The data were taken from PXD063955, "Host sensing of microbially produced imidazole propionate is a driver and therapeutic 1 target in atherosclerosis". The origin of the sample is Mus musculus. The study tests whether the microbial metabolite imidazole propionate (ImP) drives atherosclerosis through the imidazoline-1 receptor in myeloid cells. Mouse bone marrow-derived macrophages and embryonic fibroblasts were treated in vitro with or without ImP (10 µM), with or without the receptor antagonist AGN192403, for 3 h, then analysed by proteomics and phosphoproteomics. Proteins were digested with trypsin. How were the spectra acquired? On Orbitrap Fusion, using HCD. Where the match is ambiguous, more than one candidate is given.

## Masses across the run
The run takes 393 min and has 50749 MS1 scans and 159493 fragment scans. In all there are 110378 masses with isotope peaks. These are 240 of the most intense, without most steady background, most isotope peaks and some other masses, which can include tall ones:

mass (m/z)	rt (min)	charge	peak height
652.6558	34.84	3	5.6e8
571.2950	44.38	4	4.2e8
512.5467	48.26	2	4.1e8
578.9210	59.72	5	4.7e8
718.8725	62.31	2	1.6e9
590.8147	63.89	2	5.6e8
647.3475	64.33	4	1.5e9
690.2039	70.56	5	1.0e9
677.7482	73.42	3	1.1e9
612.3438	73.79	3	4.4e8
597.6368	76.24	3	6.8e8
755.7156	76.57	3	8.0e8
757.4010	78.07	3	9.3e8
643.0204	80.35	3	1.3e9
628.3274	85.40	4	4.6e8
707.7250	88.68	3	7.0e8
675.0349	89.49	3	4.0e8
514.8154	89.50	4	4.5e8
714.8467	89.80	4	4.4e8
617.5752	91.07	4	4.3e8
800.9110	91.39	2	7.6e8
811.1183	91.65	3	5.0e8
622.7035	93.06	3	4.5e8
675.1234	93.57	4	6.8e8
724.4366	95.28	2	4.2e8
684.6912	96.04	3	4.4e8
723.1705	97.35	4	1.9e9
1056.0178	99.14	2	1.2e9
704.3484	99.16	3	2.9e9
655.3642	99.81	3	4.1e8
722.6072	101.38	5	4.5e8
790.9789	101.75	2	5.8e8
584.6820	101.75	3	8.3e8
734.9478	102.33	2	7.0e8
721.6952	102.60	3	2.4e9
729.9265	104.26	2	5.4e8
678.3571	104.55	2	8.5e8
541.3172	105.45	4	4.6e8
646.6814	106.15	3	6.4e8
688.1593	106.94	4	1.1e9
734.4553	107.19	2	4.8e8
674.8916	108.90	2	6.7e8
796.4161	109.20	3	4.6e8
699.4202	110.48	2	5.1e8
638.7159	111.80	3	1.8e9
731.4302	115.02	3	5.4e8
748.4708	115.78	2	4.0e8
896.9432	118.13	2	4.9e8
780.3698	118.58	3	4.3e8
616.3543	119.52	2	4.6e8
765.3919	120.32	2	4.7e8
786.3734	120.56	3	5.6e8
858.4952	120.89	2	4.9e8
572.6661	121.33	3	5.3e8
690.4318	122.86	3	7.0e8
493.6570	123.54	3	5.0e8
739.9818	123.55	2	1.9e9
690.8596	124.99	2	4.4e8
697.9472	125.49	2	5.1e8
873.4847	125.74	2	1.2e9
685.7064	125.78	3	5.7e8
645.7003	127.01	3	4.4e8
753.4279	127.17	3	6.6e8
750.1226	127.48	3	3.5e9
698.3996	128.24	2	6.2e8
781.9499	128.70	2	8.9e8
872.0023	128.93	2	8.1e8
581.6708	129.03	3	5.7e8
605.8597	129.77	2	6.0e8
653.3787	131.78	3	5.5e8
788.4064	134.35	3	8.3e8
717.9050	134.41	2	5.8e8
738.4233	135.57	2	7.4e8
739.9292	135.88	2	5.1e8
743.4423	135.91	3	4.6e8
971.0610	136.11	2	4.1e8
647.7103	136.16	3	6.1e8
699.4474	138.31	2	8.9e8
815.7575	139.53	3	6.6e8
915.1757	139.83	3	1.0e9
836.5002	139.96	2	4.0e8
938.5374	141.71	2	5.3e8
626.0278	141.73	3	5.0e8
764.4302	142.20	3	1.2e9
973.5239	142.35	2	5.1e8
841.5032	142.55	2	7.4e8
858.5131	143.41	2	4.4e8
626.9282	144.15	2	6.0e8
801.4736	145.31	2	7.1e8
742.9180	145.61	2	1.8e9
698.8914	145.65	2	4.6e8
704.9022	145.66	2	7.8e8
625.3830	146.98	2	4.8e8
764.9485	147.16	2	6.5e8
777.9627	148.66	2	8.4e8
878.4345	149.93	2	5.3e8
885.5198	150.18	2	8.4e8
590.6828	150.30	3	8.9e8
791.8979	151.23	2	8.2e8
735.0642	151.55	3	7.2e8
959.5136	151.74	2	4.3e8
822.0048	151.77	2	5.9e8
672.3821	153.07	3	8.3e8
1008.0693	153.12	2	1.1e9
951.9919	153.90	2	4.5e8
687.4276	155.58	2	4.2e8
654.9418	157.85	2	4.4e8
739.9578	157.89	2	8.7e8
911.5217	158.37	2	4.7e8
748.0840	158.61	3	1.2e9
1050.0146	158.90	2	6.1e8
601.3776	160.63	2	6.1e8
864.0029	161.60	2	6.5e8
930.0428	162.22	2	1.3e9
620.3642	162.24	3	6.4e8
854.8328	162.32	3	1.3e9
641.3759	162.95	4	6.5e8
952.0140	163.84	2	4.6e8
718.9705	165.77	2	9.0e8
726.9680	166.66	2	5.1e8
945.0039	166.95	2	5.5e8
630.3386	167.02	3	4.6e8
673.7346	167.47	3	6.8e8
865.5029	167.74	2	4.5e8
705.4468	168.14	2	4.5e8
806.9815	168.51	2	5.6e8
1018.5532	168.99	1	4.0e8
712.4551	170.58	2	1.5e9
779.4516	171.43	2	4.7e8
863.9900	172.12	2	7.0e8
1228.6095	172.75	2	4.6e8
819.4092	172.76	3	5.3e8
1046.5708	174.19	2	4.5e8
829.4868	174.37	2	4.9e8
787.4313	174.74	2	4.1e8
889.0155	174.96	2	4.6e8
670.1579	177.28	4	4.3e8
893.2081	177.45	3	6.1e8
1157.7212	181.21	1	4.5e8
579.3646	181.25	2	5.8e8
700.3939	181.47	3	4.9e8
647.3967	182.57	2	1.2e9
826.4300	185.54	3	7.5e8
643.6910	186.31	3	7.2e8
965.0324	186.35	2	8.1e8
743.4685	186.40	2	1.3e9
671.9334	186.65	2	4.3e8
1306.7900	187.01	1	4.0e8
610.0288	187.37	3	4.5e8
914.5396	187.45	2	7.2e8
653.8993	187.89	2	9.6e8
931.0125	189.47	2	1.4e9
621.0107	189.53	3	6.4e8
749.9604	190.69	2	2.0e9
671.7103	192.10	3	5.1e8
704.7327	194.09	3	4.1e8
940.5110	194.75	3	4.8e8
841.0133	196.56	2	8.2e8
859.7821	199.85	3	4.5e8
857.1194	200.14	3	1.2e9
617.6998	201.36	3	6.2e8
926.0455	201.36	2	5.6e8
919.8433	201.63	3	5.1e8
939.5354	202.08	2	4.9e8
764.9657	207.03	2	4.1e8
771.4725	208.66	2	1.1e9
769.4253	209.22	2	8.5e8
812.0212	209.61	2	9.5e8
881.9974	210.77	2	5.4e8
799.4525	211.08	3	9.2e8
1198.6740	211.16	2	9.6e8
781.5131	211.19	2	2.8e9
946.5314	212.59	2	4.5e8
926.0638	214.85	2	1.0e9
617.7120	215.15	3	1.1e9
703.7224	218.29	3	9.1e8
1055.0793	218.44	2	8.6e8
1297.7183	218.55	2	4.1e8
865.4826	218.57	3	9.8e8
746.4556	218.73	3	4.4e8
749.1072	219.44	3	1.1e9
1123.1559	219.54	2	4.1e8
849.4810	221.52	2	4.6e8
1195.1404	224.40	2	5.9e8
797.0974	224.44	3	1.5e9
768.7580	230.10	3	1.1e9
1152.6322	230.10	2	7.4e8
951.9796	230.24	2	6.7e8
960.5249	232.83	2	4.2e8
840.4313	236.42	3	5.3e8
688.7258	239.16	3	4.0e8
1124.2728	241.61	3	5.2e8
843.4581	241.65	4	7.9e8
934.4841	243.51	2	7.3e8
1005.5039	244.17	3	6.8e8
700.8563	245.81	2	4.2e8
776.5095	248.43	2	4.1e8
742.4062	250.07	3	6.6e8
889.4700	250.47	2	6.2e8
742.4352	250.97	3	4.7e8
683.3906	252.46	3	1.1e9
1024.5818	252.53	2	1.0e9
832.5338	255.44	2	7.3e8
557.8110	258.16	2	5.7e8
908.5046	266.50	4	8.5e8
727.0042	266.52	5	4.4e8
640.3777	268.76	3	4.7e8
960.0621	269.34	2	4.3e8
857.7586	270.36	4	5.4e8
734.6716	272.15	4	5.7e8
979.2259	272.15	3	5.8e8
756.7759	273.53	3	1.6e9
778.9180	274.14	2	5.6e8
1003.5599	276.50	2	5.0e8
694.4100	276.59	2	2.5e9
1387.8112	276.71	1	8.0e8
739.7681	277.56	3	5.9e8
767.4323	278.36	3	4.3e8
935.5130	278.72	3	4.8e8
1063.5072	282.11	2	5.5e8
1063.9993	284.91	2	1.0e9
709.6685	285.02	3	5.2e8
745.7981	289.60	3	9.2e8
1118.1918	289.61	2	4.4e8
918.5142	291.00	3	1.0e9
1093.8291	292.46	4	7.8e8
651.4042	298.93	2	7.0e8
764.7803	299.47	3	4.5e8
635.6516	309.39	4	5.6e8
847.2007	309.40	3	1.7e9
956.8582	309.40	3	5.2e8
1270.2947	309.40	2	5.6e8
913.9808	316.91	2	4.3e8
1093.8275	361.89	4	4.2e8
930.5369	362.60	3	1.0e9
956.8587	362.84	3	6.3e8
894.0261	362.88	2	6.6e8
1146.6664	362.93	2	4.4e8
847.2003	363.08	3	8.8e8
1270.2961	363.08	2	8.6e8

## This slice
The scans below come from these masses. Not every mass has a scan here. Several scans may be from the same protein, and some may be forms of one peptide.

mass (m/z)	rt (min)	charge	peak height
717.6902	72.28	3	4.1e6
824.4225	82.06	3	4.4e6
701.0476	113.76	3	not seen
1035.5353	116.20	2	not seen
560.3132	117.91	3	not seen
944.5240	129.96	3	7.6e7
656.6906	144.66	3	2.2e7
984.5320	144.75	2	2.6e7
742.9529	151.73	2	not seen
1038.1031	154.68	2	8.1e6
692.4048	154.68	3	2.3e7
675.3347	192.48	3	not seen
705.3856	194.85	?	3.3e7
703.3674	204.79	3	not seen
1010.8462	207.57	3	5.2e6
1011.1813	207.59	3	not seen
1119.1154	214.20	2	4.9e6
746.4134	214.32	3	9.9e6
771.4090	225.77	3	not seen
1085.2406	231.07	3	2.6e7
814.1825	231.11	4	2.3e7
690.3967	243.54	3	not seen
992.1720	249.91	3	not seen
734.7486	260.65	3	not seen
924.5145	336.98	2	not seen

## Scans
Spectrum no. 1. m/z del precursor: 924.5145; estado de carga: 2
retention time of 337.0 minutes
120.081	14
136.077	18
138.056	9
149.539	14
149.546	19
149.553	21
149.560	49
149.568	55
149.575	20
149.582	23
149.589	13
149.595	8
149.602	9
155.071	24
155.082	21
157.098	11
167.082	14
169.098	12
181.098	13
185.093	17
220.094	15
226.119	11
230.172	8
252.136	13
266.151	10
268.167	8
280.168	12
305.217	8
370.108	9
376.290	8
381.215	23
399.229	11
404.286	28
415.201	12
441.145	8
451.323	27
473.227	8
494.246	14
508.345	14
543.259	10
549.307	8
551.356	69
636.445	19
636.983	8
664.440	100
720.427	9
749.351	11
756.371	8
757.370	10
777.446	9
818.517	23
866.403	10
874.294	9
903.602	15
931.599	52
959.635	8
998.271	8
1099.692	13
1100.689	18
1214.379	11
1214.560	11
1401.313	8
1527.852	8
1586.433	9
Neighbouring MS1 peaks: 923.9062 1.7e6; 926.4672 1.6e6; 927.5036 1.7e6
Interpretation: [TMTpro]-VFIPGLPAPSLTMSN [99%]
From: Anaphase-promoting complex subunit 1 (Anapc1, P53995)
Fragment matches:
Imm-F	120.081
y_2	220.094
int PAP	266.151
int IPG	268.167
cleaved tag	305.217
a_1	376.290
int PSLT	399.229
b_1	404.286
b_2	551.356
a_3	636.445
b_3	664.440
y_7	749.351
b_5	818.517
a_6	903.602
b_6	931.599
b_8	1099.692

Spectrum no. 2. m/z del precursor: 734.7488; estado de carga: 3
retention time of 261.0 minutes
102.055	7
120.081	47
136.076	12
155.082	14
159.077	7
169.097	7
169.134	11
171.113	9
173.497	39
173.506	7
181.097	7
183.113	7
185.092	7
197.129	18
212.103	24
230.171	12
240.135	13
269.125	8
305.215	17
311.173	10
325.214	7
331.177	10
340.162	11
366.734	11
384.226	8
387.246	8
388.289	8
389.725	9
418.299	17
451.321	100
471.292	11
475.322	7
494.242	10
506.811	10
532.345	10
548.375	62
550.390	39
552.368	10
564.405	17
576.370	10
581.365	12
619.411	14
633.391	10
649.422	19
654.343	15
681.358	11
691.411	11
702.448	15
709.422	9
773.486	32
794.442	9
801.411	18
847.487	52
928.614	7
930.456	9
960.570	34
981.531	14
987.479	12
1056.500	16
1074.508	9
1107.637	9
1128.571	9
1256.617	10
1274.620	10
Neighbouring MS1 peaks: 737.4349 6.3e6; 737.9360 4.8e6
Interpretation: [TMTpro]-SFDFEGSLSPVIAPK[TMTpro] [99%]
From: Anaphase-promoting complex subunit 1 (Anapc1, P53995)
Fragment matches:
Imm-E	102.055
Imm-F	120.081
cleaved tag	305.215
y_1	451.321
y_2	548.375
y_3	619.411
b_3	654.343
b_4	801.411
y_6	928.614
b_5	930.456
b_6	987.479
b_7-H2O	1056.500
b_7	1074.508
b_9-H2O	1256.617
b_9	1274.620

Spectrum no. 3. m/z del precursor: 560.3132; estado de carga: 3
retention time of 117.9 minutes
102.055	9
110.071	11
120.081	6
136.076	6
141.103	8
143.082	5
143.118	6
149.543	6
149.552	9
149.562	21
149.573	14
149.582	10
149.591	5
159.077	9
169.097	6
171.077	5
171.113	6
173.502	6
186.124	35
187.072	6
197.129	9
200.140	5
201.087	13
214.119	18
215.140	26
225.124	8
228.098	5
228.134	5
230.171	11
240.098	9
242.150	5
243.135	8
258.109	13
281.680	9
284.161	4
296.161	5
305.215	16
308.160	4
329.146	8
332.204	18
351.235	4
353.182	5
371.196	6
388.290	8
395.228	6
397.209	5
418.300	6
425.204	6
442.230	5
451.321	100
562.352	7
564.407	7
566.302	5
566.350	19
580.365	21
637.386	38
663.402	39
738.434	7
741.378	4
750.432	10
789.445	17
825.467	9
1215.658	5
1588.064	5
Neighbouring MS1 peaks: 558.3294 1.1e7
Interpretation: ELAEQLGLSTGEK[TMTpro] [99%]
From: Eukaryotic translation initiation factor 3 subunit G (Eif3g, Q9Z1D1)
Fragment matches:
a_1	102.055
a_2	215.140
b_2-H2O	225.124
b_2	243.135
y_2-H2O^2+	281.680
b_3-H2O	296.161
cleaved tag	305.215
int AEQ	329.146
int EQL-H2O	353.182
int EQL	371.196
b_4-H2O	425.204
int LAEQ	442.230
y_1	451.321
y_2-H2O	562.352
y_2	580.365
y_3	637.386
y_4	738.434
b_7	741.378
y_5	825.467

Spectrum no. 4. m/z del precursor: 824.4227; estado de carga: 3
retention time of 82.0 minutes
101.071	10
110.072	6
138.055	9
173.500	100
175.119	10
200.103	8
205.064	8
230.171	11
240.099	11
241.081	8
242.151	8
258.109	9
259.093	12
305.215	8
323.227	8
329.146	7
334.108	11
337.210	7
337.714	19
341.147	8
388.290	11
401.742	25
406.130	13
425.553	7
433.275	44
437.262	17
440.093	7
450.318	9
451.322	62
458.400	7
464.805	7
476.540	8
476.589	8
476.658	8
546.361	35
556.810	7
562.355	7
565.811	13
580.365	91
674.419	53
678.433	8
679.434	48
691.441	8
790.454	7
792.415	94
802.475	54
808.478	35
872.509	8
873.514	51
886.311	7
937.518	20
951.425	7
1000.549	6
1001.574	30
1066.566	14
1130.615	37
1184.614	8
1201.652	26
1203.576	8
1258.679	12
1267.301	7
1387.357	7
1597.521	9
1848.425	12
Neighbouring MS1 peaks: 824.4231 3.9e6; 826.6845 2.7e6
Interpretation: [TMTpro]-QLQQAQEAGM[Oxidation]EEEVEK[TMTpro] [99%]
From: Flap endonuclease 1 (Fen1, P39749)
Fragment matches:
Imm-Q	101.071
int QA	200.103
int GM[Oxidation]	205.064
int QE-H2O	240.099
int EE-H2O	241.081
int LQ	242.151
int QE	258.109
int EE	259.093
cleaved tag	305.215
int AQE	329.146
int GM[Oxidation]E	334.108
int M[Oxidation]EE	406.130
b_1	433.275
y_1	451.322
b_2	546.361
y_2-H2O	562.355
y_2	580.365
b_3	674.419
y_3	679.434
b_4	802.475
y_4	808.478
b_5	873.514
y_5	937.518
b_6	1001.574
y_6	1066.566
b_7	1130.615
b_8	1201.652
b_9	1258.679

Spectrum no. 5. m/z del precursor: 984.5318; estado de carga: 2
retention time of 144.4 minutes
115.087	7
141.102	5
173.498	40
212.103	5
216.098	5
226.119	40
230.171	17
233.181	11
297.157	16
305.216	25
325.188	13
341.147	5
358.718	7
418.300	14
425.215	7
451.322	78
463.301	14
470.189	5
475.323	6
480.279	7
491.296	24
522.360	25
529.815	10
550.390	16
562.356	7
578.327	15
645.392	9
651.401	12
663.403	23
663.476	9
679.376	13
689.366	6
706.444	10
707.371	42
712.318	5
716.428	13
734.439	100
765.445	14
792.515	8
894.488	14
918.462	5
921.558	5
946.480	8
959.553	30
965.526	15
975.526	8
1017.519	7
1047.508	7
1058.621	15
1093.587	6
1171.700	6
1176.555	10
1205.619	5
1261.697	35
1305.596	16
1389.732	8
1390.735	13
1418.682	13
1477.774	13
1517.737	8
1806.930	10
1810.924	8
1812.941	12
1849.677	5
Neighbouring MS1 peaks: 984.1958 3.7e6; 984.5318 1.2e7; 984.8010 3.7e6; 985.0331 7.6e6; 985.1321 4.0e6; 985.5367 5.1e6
Interpretation: [TMTpro]-WSEPNEEELVK[TMTpro] [99%]
From: Flap endonuclease 1 (Fen1, P39749)
Fragment matches:
cleaved tag	305.216
int EPN	341.147
y_1	451.322
a_1	463.301
int EPNE	470.189
b_1	491.296
y_2	550.390
b_2	578.327
y_3	663.476
a_3	679.376
b_3-H2O	689.366
b_3	707.371
int PNEEEL	712.318
y_4	792.515
b_5	918.462
y_5	921.558
parent-H2O^2+	975.526
b_6	1047.508
b_7	1176.555
y_8	1261.697
b_8	1305.596
y_9	1390.735
b_9	1418.682
y_10	1477.774
b_10	1517.737
Likely interfering peptide: [TMTpro]-LGSTAPQVLNTSSPAQQAENEAK[TMTpro]/3 at m/z 983.86, with b_2 475.323, y_2 522.360, b_3 562.356, y_3 651.401, b_4 663.403, b_5 734.439, y_4 765.445, y_5 894.488, b_7 959.553, y_6 965.526, b_8 1058.621, y_7 1093.587, b_9 1171.700, y_10 1389.732

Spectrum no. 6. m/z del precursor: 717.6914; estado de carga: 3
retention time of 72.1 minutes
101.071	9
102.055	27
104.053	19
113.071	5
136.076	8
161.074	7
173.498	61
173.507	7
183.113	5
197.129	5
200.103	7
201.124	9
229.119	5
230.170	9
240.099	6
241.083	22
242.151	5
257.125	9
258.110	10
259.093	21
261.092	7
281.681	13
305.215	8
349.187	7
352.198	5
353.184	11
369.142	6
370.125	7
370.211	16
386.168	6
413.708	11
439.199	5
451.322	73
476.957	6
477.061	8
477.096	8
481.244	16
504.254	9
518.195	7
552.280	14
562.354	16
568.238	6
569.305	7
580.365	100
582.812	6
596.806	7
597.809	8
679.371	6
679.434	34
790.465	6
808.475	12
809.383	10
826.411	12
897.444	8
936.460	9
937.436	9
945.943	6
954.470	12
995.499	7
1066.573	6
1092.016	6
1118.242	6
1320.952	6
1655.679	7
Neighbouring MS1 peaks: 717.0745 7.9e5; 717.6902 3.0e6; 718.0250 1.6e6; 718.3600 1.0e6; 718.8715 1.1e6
Compared with scan 4, this peptide measures about 320.19 Da lighter. The peaks in common include that scan's y_1, y_2, y_3, y_4 and y_6.
Interpretation: QLQQAQEAGMEEEVEK[TMTpro] [99%]
From: Flap endonuclease 1 (Fen1, P39749)
Fragment matches:
a_1	101.071
Imm-E	102.055
Imm-M	104.053
int QA	200.103
int EV-CO	201.124
int EV	229.119
int QE-H2O	240.099
int EE-H2O	241.083
b_2	242.151
int QQ	257.125
int QE	258.110
int EE	259.093
int ME	261.092
y_2-H2O^2+	281.681
cleaved tag	305.215
b_3-H2O	352.198
b_3-NH3	353.184
b_3	370.211
int QEAG	386.168
y_1	451.322
b_4-NH3	481.244
b_5-NH3	552.280
y_2-H2O	562.354
b_5	569.305
y_2	580.365
y_3	679.434
y_4-H2O	790.465
y_4	808.475
b_7-NH3	809.383
b_7	826.411
b_8	897.444
b_9-H2O	936.460
b_9-NH3	937.436
b_9	954.470
y_6	1066.573

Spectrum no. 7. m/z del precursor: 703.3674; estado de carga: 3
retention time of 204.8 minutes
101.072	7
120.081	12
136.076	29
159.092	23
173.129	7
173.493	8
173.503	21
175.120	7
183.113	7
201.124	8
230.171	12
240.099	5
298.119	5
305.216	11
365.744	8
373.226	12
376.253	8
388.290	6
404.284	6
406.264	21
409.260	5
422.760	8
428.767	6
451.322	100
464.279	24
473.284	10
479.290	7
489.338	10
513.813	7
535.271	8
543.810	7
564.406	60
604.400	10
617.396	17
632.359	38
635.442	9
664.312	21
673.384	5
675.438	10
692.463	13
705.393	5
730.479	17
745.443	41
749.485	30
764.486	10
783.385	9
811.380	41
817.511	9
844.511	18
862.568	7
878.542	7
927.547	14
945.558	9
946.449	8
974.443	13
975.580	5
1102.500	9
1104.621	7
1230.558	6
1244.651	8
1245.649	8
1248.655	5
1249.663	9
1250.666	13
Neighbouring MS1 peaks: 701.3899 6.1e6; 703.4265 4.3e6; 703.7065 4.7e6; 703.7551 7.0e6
Interpretation: [TMTpro]-DDEFYQQWQLK[TMTpro] [99%]
From: Alpha-ketoglutarate-dependent dioxygenase FTO (Fto, Q8BGW1)
Fragment matches:
Imm-Q	101.072
Imm-F	120.081
Imm-Y	136.076
Imm-W	159.092
cleaved tag	305.216
y_1	451.322
b_2	535.271
y_2	564.406
b_3	664.312
y_3-NH3	675.438
y_3	692.463
a_4	783.385
b_4	811.380
y_4	878.542
a_5	946.449
b_5	974.443
b_6	1102.500
b_7	1230.558
Likely interfering peptide: [TMTpro]-AIQLSGTEQLEALK[TMTpro]/3 at m/z 703.75, with b_2 489.338, b_3 617.396, y_3 635.442, b_4 730.479, y_4 764.486, b_5 817.511, b_7 975.580, b_8 1104.621

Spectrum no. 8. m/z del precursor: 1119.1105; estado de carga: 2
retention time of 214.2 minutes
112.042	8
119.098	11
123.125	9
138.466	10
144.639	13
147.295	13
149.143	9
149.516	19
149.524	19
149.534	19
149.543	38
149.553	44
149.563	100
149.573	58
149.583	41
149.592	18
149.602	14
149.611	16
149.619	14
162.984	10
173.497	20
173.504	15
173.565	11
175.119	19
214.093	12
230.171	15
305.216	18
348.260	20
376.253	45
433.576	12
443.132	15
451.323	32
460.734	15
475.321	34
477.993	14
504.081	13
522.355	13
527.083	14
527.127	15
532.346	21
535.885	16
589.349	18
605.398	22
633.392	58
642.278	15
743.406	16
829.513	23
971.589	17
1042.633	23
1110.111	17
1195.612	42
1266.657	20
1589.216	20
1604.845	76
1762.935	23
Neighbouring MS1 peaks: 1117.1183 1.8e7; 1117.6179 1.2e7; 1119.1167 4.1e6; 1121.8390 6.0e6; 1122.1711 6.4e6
Interpretation: [TMTpro]-AVGTPVAAAPSSSFTPGFLR [90%]
From: mRNA decay activator protein ZFP36L2 (Zfp36l2, P23949)
Fragment matches:
y_1	175.119
cleaved tag	305.216
a_1	348.260
b_1	376.253
b_2	475.321
b_3	532.346
y_5	589.349
a_4	605.398
b_4	633.392
b_6	829.513
b_8	971.589
b_9	1042.633
parent-H2O^2+	1110.111
y_11	1195.612
y_12	1266.657
y_16	1604.845
y_18	1762.935

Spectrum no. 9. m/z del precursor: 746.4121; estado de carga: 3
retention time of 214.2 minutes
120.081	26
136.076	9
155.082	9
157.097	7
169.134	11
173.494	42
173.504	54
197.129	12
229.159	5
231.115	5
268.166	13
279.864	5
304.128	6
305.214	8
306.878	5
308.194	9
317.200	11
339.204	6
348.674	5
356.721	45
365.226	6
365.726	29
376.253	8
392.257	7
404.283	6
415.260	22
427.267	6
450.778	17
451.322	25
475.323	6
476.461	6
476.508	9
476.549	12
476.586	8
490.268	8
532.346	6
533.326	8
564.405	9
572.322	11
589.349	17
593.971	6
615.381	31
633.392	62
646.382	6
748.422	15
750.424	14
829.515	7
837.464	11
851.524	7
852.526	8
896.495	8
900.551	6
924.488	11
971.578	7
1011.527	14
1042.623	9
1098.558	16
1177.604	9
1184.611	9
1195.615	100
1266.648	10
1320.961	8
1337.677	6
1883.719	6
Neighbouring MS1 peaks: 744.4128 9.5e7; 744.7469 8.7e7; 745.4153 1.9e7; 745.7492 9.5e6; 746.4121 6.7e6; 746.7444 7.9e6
Same neutral mass as scan 8, at another charge and at about the same time. The peaks in common include scan 8's b_3, b_4, b_6, b_8, b_9, y_5, y_11 and y_12.
Interpretation: [TMTpro]-AVGTPVAAAPSSSFTPGFLR [99%]
From: mRNA decay activator protein ZFP36L2 (Zfp36l2, P23949)
Fragment matches:
Imm-F	120.081
int PG	155.082
int VG	157.097
int PV-CO	169.134
int PV	197.129
int PVA	268.166
cleaved tag	305.214
int PVAA	339.204
b_1	376.253
b_2	475.323
b_3	532.346
y_5-NH3	572.322
y_5	589.349
b_4-H2O	615.381
b_4	633.392
b_6	829.515
y_7	837.464
b_7	900.551
y_8	924.488
b_8	971.578
y_9	1011.527
b_9	1042.623
y_10	1098.558
y_11-H2O	1177.604
y_11	1195.615
y_12	1266.648
y_13	1337.677

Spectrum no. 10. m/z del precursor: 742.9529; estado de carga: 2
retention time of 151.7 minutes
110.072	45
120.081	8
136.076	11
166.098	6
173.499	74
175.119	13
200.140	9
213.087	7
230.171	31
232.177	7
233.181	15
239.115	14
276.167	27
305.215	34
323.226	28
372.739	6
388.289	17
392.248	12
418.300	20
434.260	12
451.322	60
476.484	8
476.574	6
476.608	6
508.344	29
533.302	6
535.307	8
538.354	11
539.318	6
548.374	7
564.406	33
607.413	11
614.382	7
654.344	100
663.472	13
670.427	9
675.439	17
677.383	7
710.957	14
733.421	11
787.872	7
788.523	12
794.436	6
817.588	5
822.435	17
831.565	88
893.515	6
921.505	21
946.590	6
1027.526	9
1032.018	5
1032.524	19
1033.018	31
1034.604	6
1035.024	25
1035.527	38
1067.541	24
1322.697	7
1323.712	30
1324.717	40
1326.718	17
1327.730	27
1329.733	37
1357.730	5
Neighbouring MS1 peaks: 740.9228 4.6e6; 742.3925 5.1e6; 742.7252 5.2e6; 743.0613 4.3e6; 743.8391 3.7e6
Interpretation: [TMTpro]-SFDPAVLK[TMTpro] [99%]
From: Alpha-ketoglutarate-dependent dioxygenase FTO (Fto, Q8BGW1)
Fragment matches:
Imm-F	120.081
cleaved tag	305.215
b_1	392.248
y_1	451.322
b_2	539.318
y_2	564.406
b_3	654.344
y_3	663.472
a_5	794.436
b_5	822.435
y_5	831.565
a_6	893.515
b_6	921.505
y_6	946.590

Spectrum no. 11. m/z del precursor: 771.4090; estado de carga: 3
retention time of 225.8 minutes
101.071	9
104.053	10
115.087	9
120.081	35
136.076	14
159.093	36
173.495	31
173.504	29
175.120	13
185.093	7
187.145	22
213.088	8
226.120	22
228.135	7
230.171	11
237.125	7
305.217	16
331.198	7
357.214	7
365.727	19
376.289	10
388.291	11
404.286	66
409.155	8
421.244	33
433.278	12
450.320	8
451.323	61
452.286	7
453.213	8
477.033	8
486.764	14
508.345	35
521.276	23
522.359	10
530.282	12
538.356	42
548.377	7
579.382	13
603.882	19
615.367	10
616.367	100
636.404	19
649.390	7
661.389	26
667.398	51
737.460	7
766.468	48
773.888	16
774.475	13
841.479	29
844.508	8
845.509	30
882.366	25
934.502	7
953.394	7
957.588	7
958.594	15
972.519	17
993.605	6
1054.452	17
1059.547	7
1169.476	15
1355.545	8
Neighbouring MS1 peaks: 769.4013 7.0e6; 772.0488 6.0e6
Interpretation: [TMTpro]-VPDPQMSMENLVESK[TMTpro] [99%]
From: Phosphatidylinositol 3-kinase catalytic subunit type 3 (Pik3c3, Q6PF93)
Fragment matches:
Imm-Q	101.071
Imm-M	104.053
cleaved tag	305.217
a_1	376.289
b_1	404.286
y_1	451.323
y_2	538.356
b_3	616.367
y_3-H2O	649.390
y_3	667.398
y_4	766.468
b_5	841.479
b_6	972.519
y_6	993.605
b_7	1059.547

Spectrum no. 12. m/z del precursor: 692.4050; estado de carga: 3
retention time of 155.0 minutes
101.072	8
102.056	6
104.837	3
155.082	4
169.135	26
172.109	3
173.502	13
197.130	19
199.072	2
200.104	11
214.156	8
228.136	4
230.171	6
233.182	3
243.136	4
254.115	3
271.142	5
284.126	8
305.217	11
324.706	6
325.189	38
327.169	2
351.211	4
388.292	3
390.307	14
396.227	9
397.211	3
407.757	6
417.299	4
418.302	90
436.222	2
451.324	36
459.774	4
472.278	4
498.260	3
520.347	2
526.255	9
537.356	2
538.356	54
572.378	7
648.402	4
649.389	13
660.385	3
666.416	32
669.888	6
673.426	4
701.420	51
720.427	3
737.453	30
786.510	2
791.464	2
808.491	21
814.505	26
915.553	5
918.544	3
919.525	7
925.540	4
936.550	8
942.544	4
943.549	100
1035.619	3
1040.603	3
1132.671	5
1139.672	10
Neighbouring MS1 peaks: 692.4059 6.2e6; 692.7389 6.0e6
Interpretation: [TMTpro]-LPGELEPVQAAQSK[TMTpro] [99%]
From: Eukaryotic translation initiation factor 3 subunit G (Eif3g, Q9Z1D1)
Fragment matches:
Imm-Q	101.072
Imm-E	102.056
int PG	155.082
int PV-CO	169.135
int QA-CO	172.109
int PV	197.130
int QA	200.104
int VQ	228.136
int EL	243.136
int QAA	271.142
int PGE	284.126
cleaved tag	305.217
y_3-H2O^2+	324.706
int PVQ	325.189
a_1	390.307
int PVQA	396.227
int PGEL	397.211
b_1	418.302
y_1	451.324
y_6-H2O^2+	459.774
y_2-H2O	520.347
int PGELE	526.255
y_2	538.356
b_3	572.378
y_3-H2O	648.402
y_3-NH3	649.389
y_3	666.416
a_4	673.426
b_4	701.420
y_4-NH3	720.427
y_4	737.453
a_5	786.510
y_5-NH3	791.464
y_5	808.491
b_5	814.505
a_6	915.553
y_6-H2O	918.544
y_6-NH3	919.525
b_6-H2O	925.540
y_6	936.550
b_6	943.549
y_7	1035.619
b_7	1040.603
y_8	1132.671
b_8	1139.672

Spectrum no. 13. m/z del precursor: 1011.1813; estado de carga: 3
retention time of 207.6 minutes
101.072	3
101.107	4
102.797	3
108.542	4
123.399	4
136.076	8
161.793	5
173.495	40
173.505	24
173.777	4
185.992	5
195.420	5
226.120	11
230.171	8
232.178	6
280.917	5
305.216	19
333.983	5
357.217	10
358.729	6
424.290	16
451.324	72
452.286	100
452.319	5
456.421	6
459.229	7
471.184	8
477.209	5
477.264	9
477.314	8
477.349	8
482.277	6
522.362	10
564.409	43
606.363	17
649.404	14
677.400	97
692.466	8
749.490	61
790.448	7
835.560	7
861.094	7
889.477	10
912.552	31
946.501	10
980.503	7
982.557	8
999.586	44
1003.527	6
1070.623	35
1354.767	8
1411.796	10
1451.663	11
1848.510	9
Interpretation: [TMTpro]-FPGAPN[Deamidated]GGGSSC[Carbamidomethyl]GPAGGGGLASYGQLK[TMTpro] with an M+1 precursor [90%]
From: mRNA decay activator protein ZFP36L2 (Zfp36l2, P23949)
Fragment matches:
Imm-Q	101.072
Imm-Y	136.076
int PGA	226.120
cleaved tag	305.216
a_1	424.290
y_1	451.324
b_1	452.286
int PN[Deamidated]GGGS	471.184
y_2	564.409
b_3	606.363
a_4	649.404
b_4	677.400
y_3	692.466
y_4	749.490
y_14^2+	790.448
b_6	889.477
y_5	912.552
b_7	946.501
y_6-NH3	982.557
y_6	999.586
b_8	1003.527
y_7	1070.623
y_11	1354.767
y_12	1411.796
b_13	1451.663

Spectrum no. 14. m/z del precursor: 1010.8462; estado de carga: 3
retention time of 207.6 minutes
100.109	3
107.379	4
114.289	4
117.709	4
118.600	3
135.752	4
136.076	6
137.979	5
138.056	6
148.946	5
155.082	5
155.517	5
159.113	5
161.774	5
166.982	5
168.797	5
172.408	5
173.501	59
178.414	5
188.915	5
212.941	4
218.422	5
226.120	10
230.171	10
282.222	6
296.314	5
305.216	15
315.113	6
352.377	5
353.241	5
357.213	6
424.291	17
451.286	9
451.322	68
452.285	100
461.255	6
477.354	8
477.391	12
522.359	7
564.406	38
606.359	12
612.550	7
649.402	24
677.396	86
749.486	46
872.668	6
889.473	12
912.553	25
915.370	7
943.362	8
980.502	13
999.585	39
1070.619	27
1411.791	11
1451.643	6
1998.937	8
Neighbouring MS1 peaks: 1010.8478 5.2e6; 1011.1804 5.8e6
Interpretation: [TMTpro]-FPGAPN[Deamidated]GGGSSC[Carbamidomethyl]GPAGGGGLASYGQLK[TMTpro] [90%]
From: mRNA decay activator protein ZFP36L2 (Zfp36l2, P23949)
Fragment matches:
Imm-Y	136.076
int PG	155.082
int PGA	226.120
cleaved tag	305.216
int C[Carbamidomethyl]GP	315.113
a_1	424.291
y_1	451.322
b_1	452.285
y_2	564.406
b_3	606.359
a_4	649.402
b_4	677.396
y_4	749.486
b_6	889.473
y_5	912.553
y_6	999.585
y_7	1070.619
y_12	1411.791

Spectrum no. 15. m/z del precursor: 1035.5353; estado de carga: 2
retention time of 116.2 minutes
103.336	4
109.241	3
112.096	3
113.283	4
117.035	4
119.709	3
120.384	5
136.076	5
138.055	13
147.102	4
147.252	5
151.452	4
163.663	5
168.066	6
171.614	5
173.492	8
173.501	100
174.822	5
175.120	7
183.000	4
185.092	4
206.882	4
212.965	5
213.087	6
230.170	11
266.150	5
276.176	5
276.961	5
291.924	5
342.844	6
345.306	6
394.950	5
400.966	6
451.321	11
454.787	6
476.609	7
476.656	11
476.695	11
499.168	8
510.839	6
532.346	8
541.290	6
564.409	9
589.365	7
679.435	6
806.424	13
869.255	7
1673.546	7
Interpretation: [TMTpro]-AGVGPSC[Carbamidomethyl]DDEVDLK[TMTpro] [90%]
From: Alpha-ketoglutarate-dependent dioxygenase FTO (Fto, Q8BGW1)
Fragment matches:
y_1	451.321
b_3	532.346
y_2	564.409
b_4	589.365
y_3	679.435

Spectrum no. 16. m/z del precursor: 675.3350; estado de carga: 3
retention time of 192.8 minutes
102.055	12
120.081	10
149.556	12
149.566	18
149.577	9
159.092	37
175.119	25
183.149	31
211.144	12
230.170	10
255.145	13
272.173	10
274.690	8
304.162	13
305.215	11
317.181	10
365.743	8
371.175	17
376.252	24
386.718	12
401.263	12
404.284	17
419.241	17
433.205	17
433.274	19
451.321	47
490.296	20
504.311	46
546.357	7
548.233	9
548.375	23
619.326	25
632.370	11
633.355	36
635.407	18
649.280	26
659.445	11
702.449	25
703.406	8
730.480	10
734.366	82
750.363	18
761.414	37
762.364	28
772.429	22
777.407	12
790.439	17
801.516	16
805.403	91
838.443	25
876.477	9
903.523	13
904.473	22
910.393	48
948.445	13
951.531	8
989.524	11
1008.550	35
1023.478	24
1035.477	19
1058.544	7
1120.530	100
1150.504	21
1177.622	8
Interpretation: [TMTpro]-ANEDAVPLC[Carbamidomethyl]MAEFPR [99%]
From: Alpha-ketoglutarate-dependent dioxygenase FTO (Fto, Q8BGW1)
Fragment matches:
Imm-E	102.055
Imm-F	120.081
y_1	175.119
y_2-NH3	255.145
y_2	272.173
cleaved tag	305.215
int PLC[Carbamidomethyl]	371.175
b_1	376.252
y_3	419.241
b_2	490.296
b_4	734.366
y_6	750.363
a_5	777.407
b_5	805.403
a_6	876.477
b_6	904.473
y_7	910.393
y_8	1023.478
y_9	1120.530
Likely interfering peptide: [TMTpro]-AGAEQLDSWLTDEER/3 at m/z 675.33, with y_2 304.162, y_3 433.205, b_2 433.274, b_3 504.311, y_4 548.233, b_4 633.355, y_5 649.280, b_5 761.414, y_6 762.364, y_7 948.445, b_7 989.524, y_8 1035.477, y_9 1150.504

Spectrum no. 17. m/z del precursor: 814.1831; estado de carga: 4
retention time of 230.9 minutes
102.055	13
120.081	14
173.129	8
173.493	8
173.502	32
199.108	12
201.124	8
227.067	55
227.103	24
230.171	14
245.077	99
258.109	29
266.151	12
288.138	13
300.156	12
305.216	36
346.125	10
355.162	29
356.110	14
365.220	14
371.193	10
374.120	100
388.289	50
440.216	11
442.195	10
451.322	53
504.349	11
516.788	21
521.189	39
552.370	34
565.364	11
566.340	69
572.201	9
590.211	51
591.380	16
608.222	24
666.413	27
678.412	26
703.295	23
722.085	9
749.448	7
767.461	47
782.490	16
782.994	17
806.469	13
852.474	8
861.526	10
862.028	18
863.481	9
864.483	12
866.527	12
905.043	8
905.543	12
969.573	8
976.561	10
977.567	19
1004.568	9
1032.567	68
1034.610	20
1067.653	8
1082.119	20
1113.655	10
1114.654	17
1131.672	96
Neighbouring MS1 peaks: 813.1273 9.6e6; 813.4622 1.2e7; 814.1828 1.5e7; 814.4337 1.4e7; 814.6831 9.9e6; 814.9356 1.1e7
Interpretation: [Acetyl]-SDEFSLADALPEQSSAK[TMTpro]PPAVTNTK[TMTpro] [99%]
From: MAPK-interacting and spindle-stabilizing protein-like (Mapk1ip1l, Q8BH93)
Fragment matches:
a_1	102.055
Imm-F	120.081
int SL-CO	173.129
int PE-CO	199.108
int SL	201.124
b_2-H2O	227.067
int PE	227.103
b_2	245.077
int EQ	258.109
int PPA	266.151
int LAD	300.156
cleaved tag	305.216
a_3	346.125
int PEQ	355.162
b_3-H2O	356.110
int PPAV	365.220
int LADA	371.193
b_3	374.120
int PEQS	442.195
y_1	451.322
int AK[TMTpro]	504.349
b_4	521.189
y_2	552.370
y_8^2+	566.340
b_5-H2O	590.211
int SAK[TMTpro]	591.380
b_5	608.222
y_3	666.413
int SSAK[TMTpro]	678.412
b_6-H2O	703.295
y_4-H2O	749.448
y_4	767.461
y_9^2+	782.490
y_9^2+ iso1	782.994
y_11^2+	861.526
y_11^2+ iso1	862.028
y_5	866.527
y_12^2+	905.043
y_12^2+ iso1	905.543
y_7	1034.610
y_15^2+	1082.119
y_8-H2O	1113.655
y_8-NH3	1114.654
y_8	1131.672

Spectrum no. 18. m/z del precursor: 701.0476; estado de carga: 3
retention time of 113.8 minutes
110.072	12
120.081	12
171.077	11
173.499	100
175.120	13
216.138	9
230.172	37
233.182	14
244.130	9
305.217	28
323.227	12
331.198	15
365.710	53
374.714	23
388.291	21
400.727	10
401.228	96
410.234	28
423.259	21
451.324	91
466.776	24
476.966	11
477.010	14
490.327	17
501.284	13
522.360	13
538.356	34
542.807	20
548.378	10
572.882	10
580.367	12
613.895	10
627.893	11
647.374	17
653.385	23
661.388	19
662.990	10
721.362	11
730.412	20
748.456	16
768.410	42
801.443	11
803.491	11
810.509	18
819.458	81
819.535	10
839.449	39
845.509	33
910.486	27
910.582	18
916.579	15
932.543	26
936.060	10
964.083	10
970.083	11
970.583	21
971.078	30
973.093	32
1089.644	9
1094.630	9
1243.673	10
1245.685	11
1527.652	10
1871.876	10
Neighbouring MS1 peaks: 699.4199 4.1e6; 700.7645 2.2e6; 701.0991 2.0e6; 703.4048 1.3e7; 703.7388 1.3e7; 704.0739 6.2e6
Interpretation: [TMTpro]-EVQSALSTAAADDSK[TMTpro] [99%]
From: Chromodomain Y-like protein (Cdyl, Q9WTK2)
Fragment matches:
int TAA	244.130
cleaved tag	305.217
y_1	451.324
y_2	538.356
y_3	653.385
b_3	661.388
b_4-H2O	730.412
y_4	768.410
b_5-H2O	801.443
b_5	819.458
y_5	839.449
y_6	910.486
b_6	932.543

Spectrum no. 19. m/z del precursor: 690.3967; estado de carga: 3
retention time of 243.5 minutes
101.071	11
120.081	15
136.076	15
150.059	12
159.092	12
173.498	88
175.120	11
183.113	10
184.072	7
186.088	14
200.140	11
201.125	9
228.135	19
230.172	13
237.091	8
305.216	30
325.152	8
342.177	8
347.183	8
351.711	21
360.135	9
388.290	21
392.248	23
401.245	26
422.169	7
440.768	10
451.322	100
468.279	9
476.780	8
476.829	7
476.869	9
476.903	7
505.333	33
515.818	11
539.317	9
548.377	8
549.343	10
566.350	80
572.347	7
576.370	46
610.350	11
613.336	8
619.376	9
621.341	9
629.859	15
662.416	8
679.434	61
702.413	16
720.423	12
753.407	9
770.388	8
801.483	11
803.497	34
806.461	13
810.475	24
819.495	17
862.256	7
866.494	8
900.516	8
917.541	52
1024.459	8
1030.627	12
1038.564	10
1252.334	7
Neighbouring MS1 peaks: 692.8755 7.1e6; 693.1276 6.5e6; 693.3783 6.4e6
Interpretation: [TMTpro]-SLANLNLNNMLDK[TMTpro] with an M+1 precursor [99%]
From: mRNA decay activator protein ZFP36L2 (Zfp36l2, P23949)
Fragment matches:
int AN	186.088
int NL-CO	200.140
int NL	228.135
cleaved tag	305.216
int NLN	342.177
int NNM	360.135
b_1	392.248
y_1	451.322
b_2	505.333
a_3	548.377
y_2	566.350
b_3	576.370
y_3	679.434
b_5	803.497
y_4	810.475
b_6-NH3	900.516
b_6	917.541
b_7	1030.627
y_6	1038.564

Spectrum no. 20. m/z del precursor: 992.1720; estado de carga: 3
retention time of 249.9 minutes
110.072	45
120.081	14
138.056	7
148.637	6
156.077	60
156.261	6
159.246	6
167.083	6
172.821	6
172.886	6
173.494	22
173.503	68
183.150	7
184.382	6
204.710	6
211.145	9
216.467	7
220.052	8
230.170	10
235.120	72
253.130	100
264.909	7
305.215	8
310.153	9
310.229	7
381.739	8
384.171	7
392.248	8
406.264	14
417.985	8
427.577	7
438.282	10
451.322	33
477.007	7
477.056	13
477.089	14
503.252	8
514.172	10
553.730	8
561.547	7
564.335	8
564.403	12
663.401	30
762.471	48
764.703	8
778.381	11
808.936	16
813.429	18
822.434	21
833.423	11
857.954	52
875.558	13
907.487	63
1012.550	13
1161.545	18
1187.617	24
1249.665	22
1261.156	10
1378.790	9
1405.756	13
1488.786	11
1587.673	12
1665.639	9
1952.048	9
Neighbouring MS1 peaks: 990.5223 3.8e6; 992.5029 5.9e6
Interpretation: [TMTpro]-TTGVVLDSGDGVTHAVPIYEGFAMPH [99%]
From: Alpha-centractin (Actr1a, P61164) (or a close relative)
Fragment matches:
Imm-H	110.072
Imm-F	120.081
y_1	156.077
int PI-CO	183.150
int PI	211.145
y_2-H2O	235.120
y_2	253.130
cleaved tag	305.215
int THA	310.153
y_3	384.171
b_1	406.264
int PIYE	503.252
b_3	564.335
b_4	663.401
b_5	762.471
b_14-H2O^2+	813.429
b_14^2+	822.434
b_15^2+	857.954
b_6	875.558
b_16^2+	907.487
b_18^2+	1012.550
y_10	1161.545
b_10	1249.665
b_12	1405.756
b_13-H2O	1488.786

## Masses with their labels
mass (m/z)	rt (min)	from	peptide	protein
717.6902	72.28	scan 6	QLQQAQEAGMEEEVEK[TMTpro]	Fen1
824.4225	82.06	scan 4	[TMTpro]-QLQQAQEAGM[Oxidation]EEEVEK[TMTpro]	Fen1
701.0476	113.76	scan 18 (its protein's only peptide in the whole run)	[TMTpro]-EVQSALSTAAADDSK[TMTpro]	Cdyl (rests on one peptide)
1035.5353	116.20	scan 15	[TMTpro]-AGVGPSC[Carbamidomethyl]DDEVDLK[TMTpro]	Fto
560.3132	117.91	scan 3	ELAEQLGLSTGEK[TMTpro]	Eif3g
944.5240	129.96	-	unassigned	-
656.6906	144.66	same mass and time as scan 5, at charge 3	[TMTpro]-WSEPNEEELVK[TMTpro]	Fen1
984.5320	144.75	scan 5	[TMTpro]-WSEPNEEELVK[TMTpro]	Fen1
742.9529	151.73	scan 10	[TMTpro]-SFDPAVLK[TMTpro]	Fto
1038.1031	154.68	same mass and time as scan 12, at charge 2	[TMTpro]-LPGELEPVQAAQSK[TMTpro]	Eif3g
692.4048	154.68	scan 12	[TMTpro]-LPGELEPVQAAQSK[TMTpro]	Eif3g
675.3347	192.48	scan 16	[TMTpro]-ANEDAVPLC[Carbamidomethyl]MAEFPR	Fto
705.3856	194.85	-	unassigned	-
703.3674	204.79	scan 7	[TMTpro]-DDEFYQQWQLK[TMTpro]	Fto
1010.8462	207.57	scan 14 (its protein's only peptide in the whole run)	[TMTpro]-FPGAPN[Deamidated]GGGSSC[Carbamidomethyl]GPAGGGGLASYGQLK[TMTpro]	Zfp36l2 (rests on one peptide)
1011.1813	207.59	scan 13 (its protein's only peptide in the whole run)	[TMTpro]-FPGAPN[Deamidated]GGGSSC[Carbamidomethyl]GPAGGGGLASYGQLK[TMTpro] with an M+1 precursor	Zfp36l2 (rests on one peptide)
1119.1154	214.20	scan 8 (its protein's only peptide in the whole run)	[TMTpro]-AVGTPVAAAPSSSFTPGFLR	Zfp36l2 (rests on one peptide)
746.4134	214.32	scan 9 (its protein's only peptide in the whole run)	[TMTpro]-AVGTPVAAAPSSSFTPGFLR	Zfp36l2 (rests on one peptide)
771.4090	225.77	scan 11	[TMTpro]-VPDPQMSMENLVESK[TMTpro]	Pik3c3
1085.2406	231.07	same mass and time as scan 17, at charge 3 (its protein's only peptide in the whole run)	[Acetyl]-SDEFSLADALPEQSSAK[TMTpro]PPAVTNTK[TMTpro]	Mapk1ip1l (rests on one peptide)
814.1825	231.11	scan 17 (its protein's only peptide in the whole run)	[Acetyl]-SDEFSLADALPEQSSAK[TMTpro]PPAVTNTK[TMTpro]	Mapk1ip1l (rests on one peptide)
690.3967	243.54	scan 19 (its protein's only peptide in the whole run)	[TMTpro]-SLANLNLNNMLDK[TMTpro] with an M+1 precursor	Zfp36l2 (rests on one peptide)
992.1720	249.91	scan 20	[TMTpro]-TTGVVLDSGDGVTHAVPIYEGFAMPH	Actr1a (or a close relative)
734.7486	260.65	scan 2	[TMTpro]-SFDFEGSLSPVIAPK[TMTpro]	Anapc1
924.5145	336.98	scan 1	[TMTpro]-VFIPGLPAPSLTMSN	Anapc1

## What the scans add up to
- Scans 1 and 2: 2 peptides of Anaphase-promoting complex subunit 1 (Anapc1, P53995). These scans cover residues 509-523 and 680-694 of its 1944 residues.
- Scans 3 and 12: 2 peptides of Eukaryotic translation initiation factor 3 subunit G (Eif3g, Q9Z1D1). These scans cover residues 181-193 and 196-209 of its 320 residues.
- Scans 4, 5 and 6: 2 peptides of Flap endonuclease 1 (Fen1, P39749). These scans cover residues 108-123 and 296-306 of its 378 residues.
- Scans 7, 10, 15 and 16: 4 peptides of Alpha-ketoglutarate-dependent dioxygenase FTO (Fto, Q8BGW1). These scans cover residues 35-45, 163-191 and 355-362 of its 502 residues.
- Scans 8, 9, 13, 14 and 19: 3 peptides of mRNA decay activator protein ZFP36L2 (Zfp36l2, P23949). These scans cover residues 21-33, 35-54 and 78-104 of its 484 residues.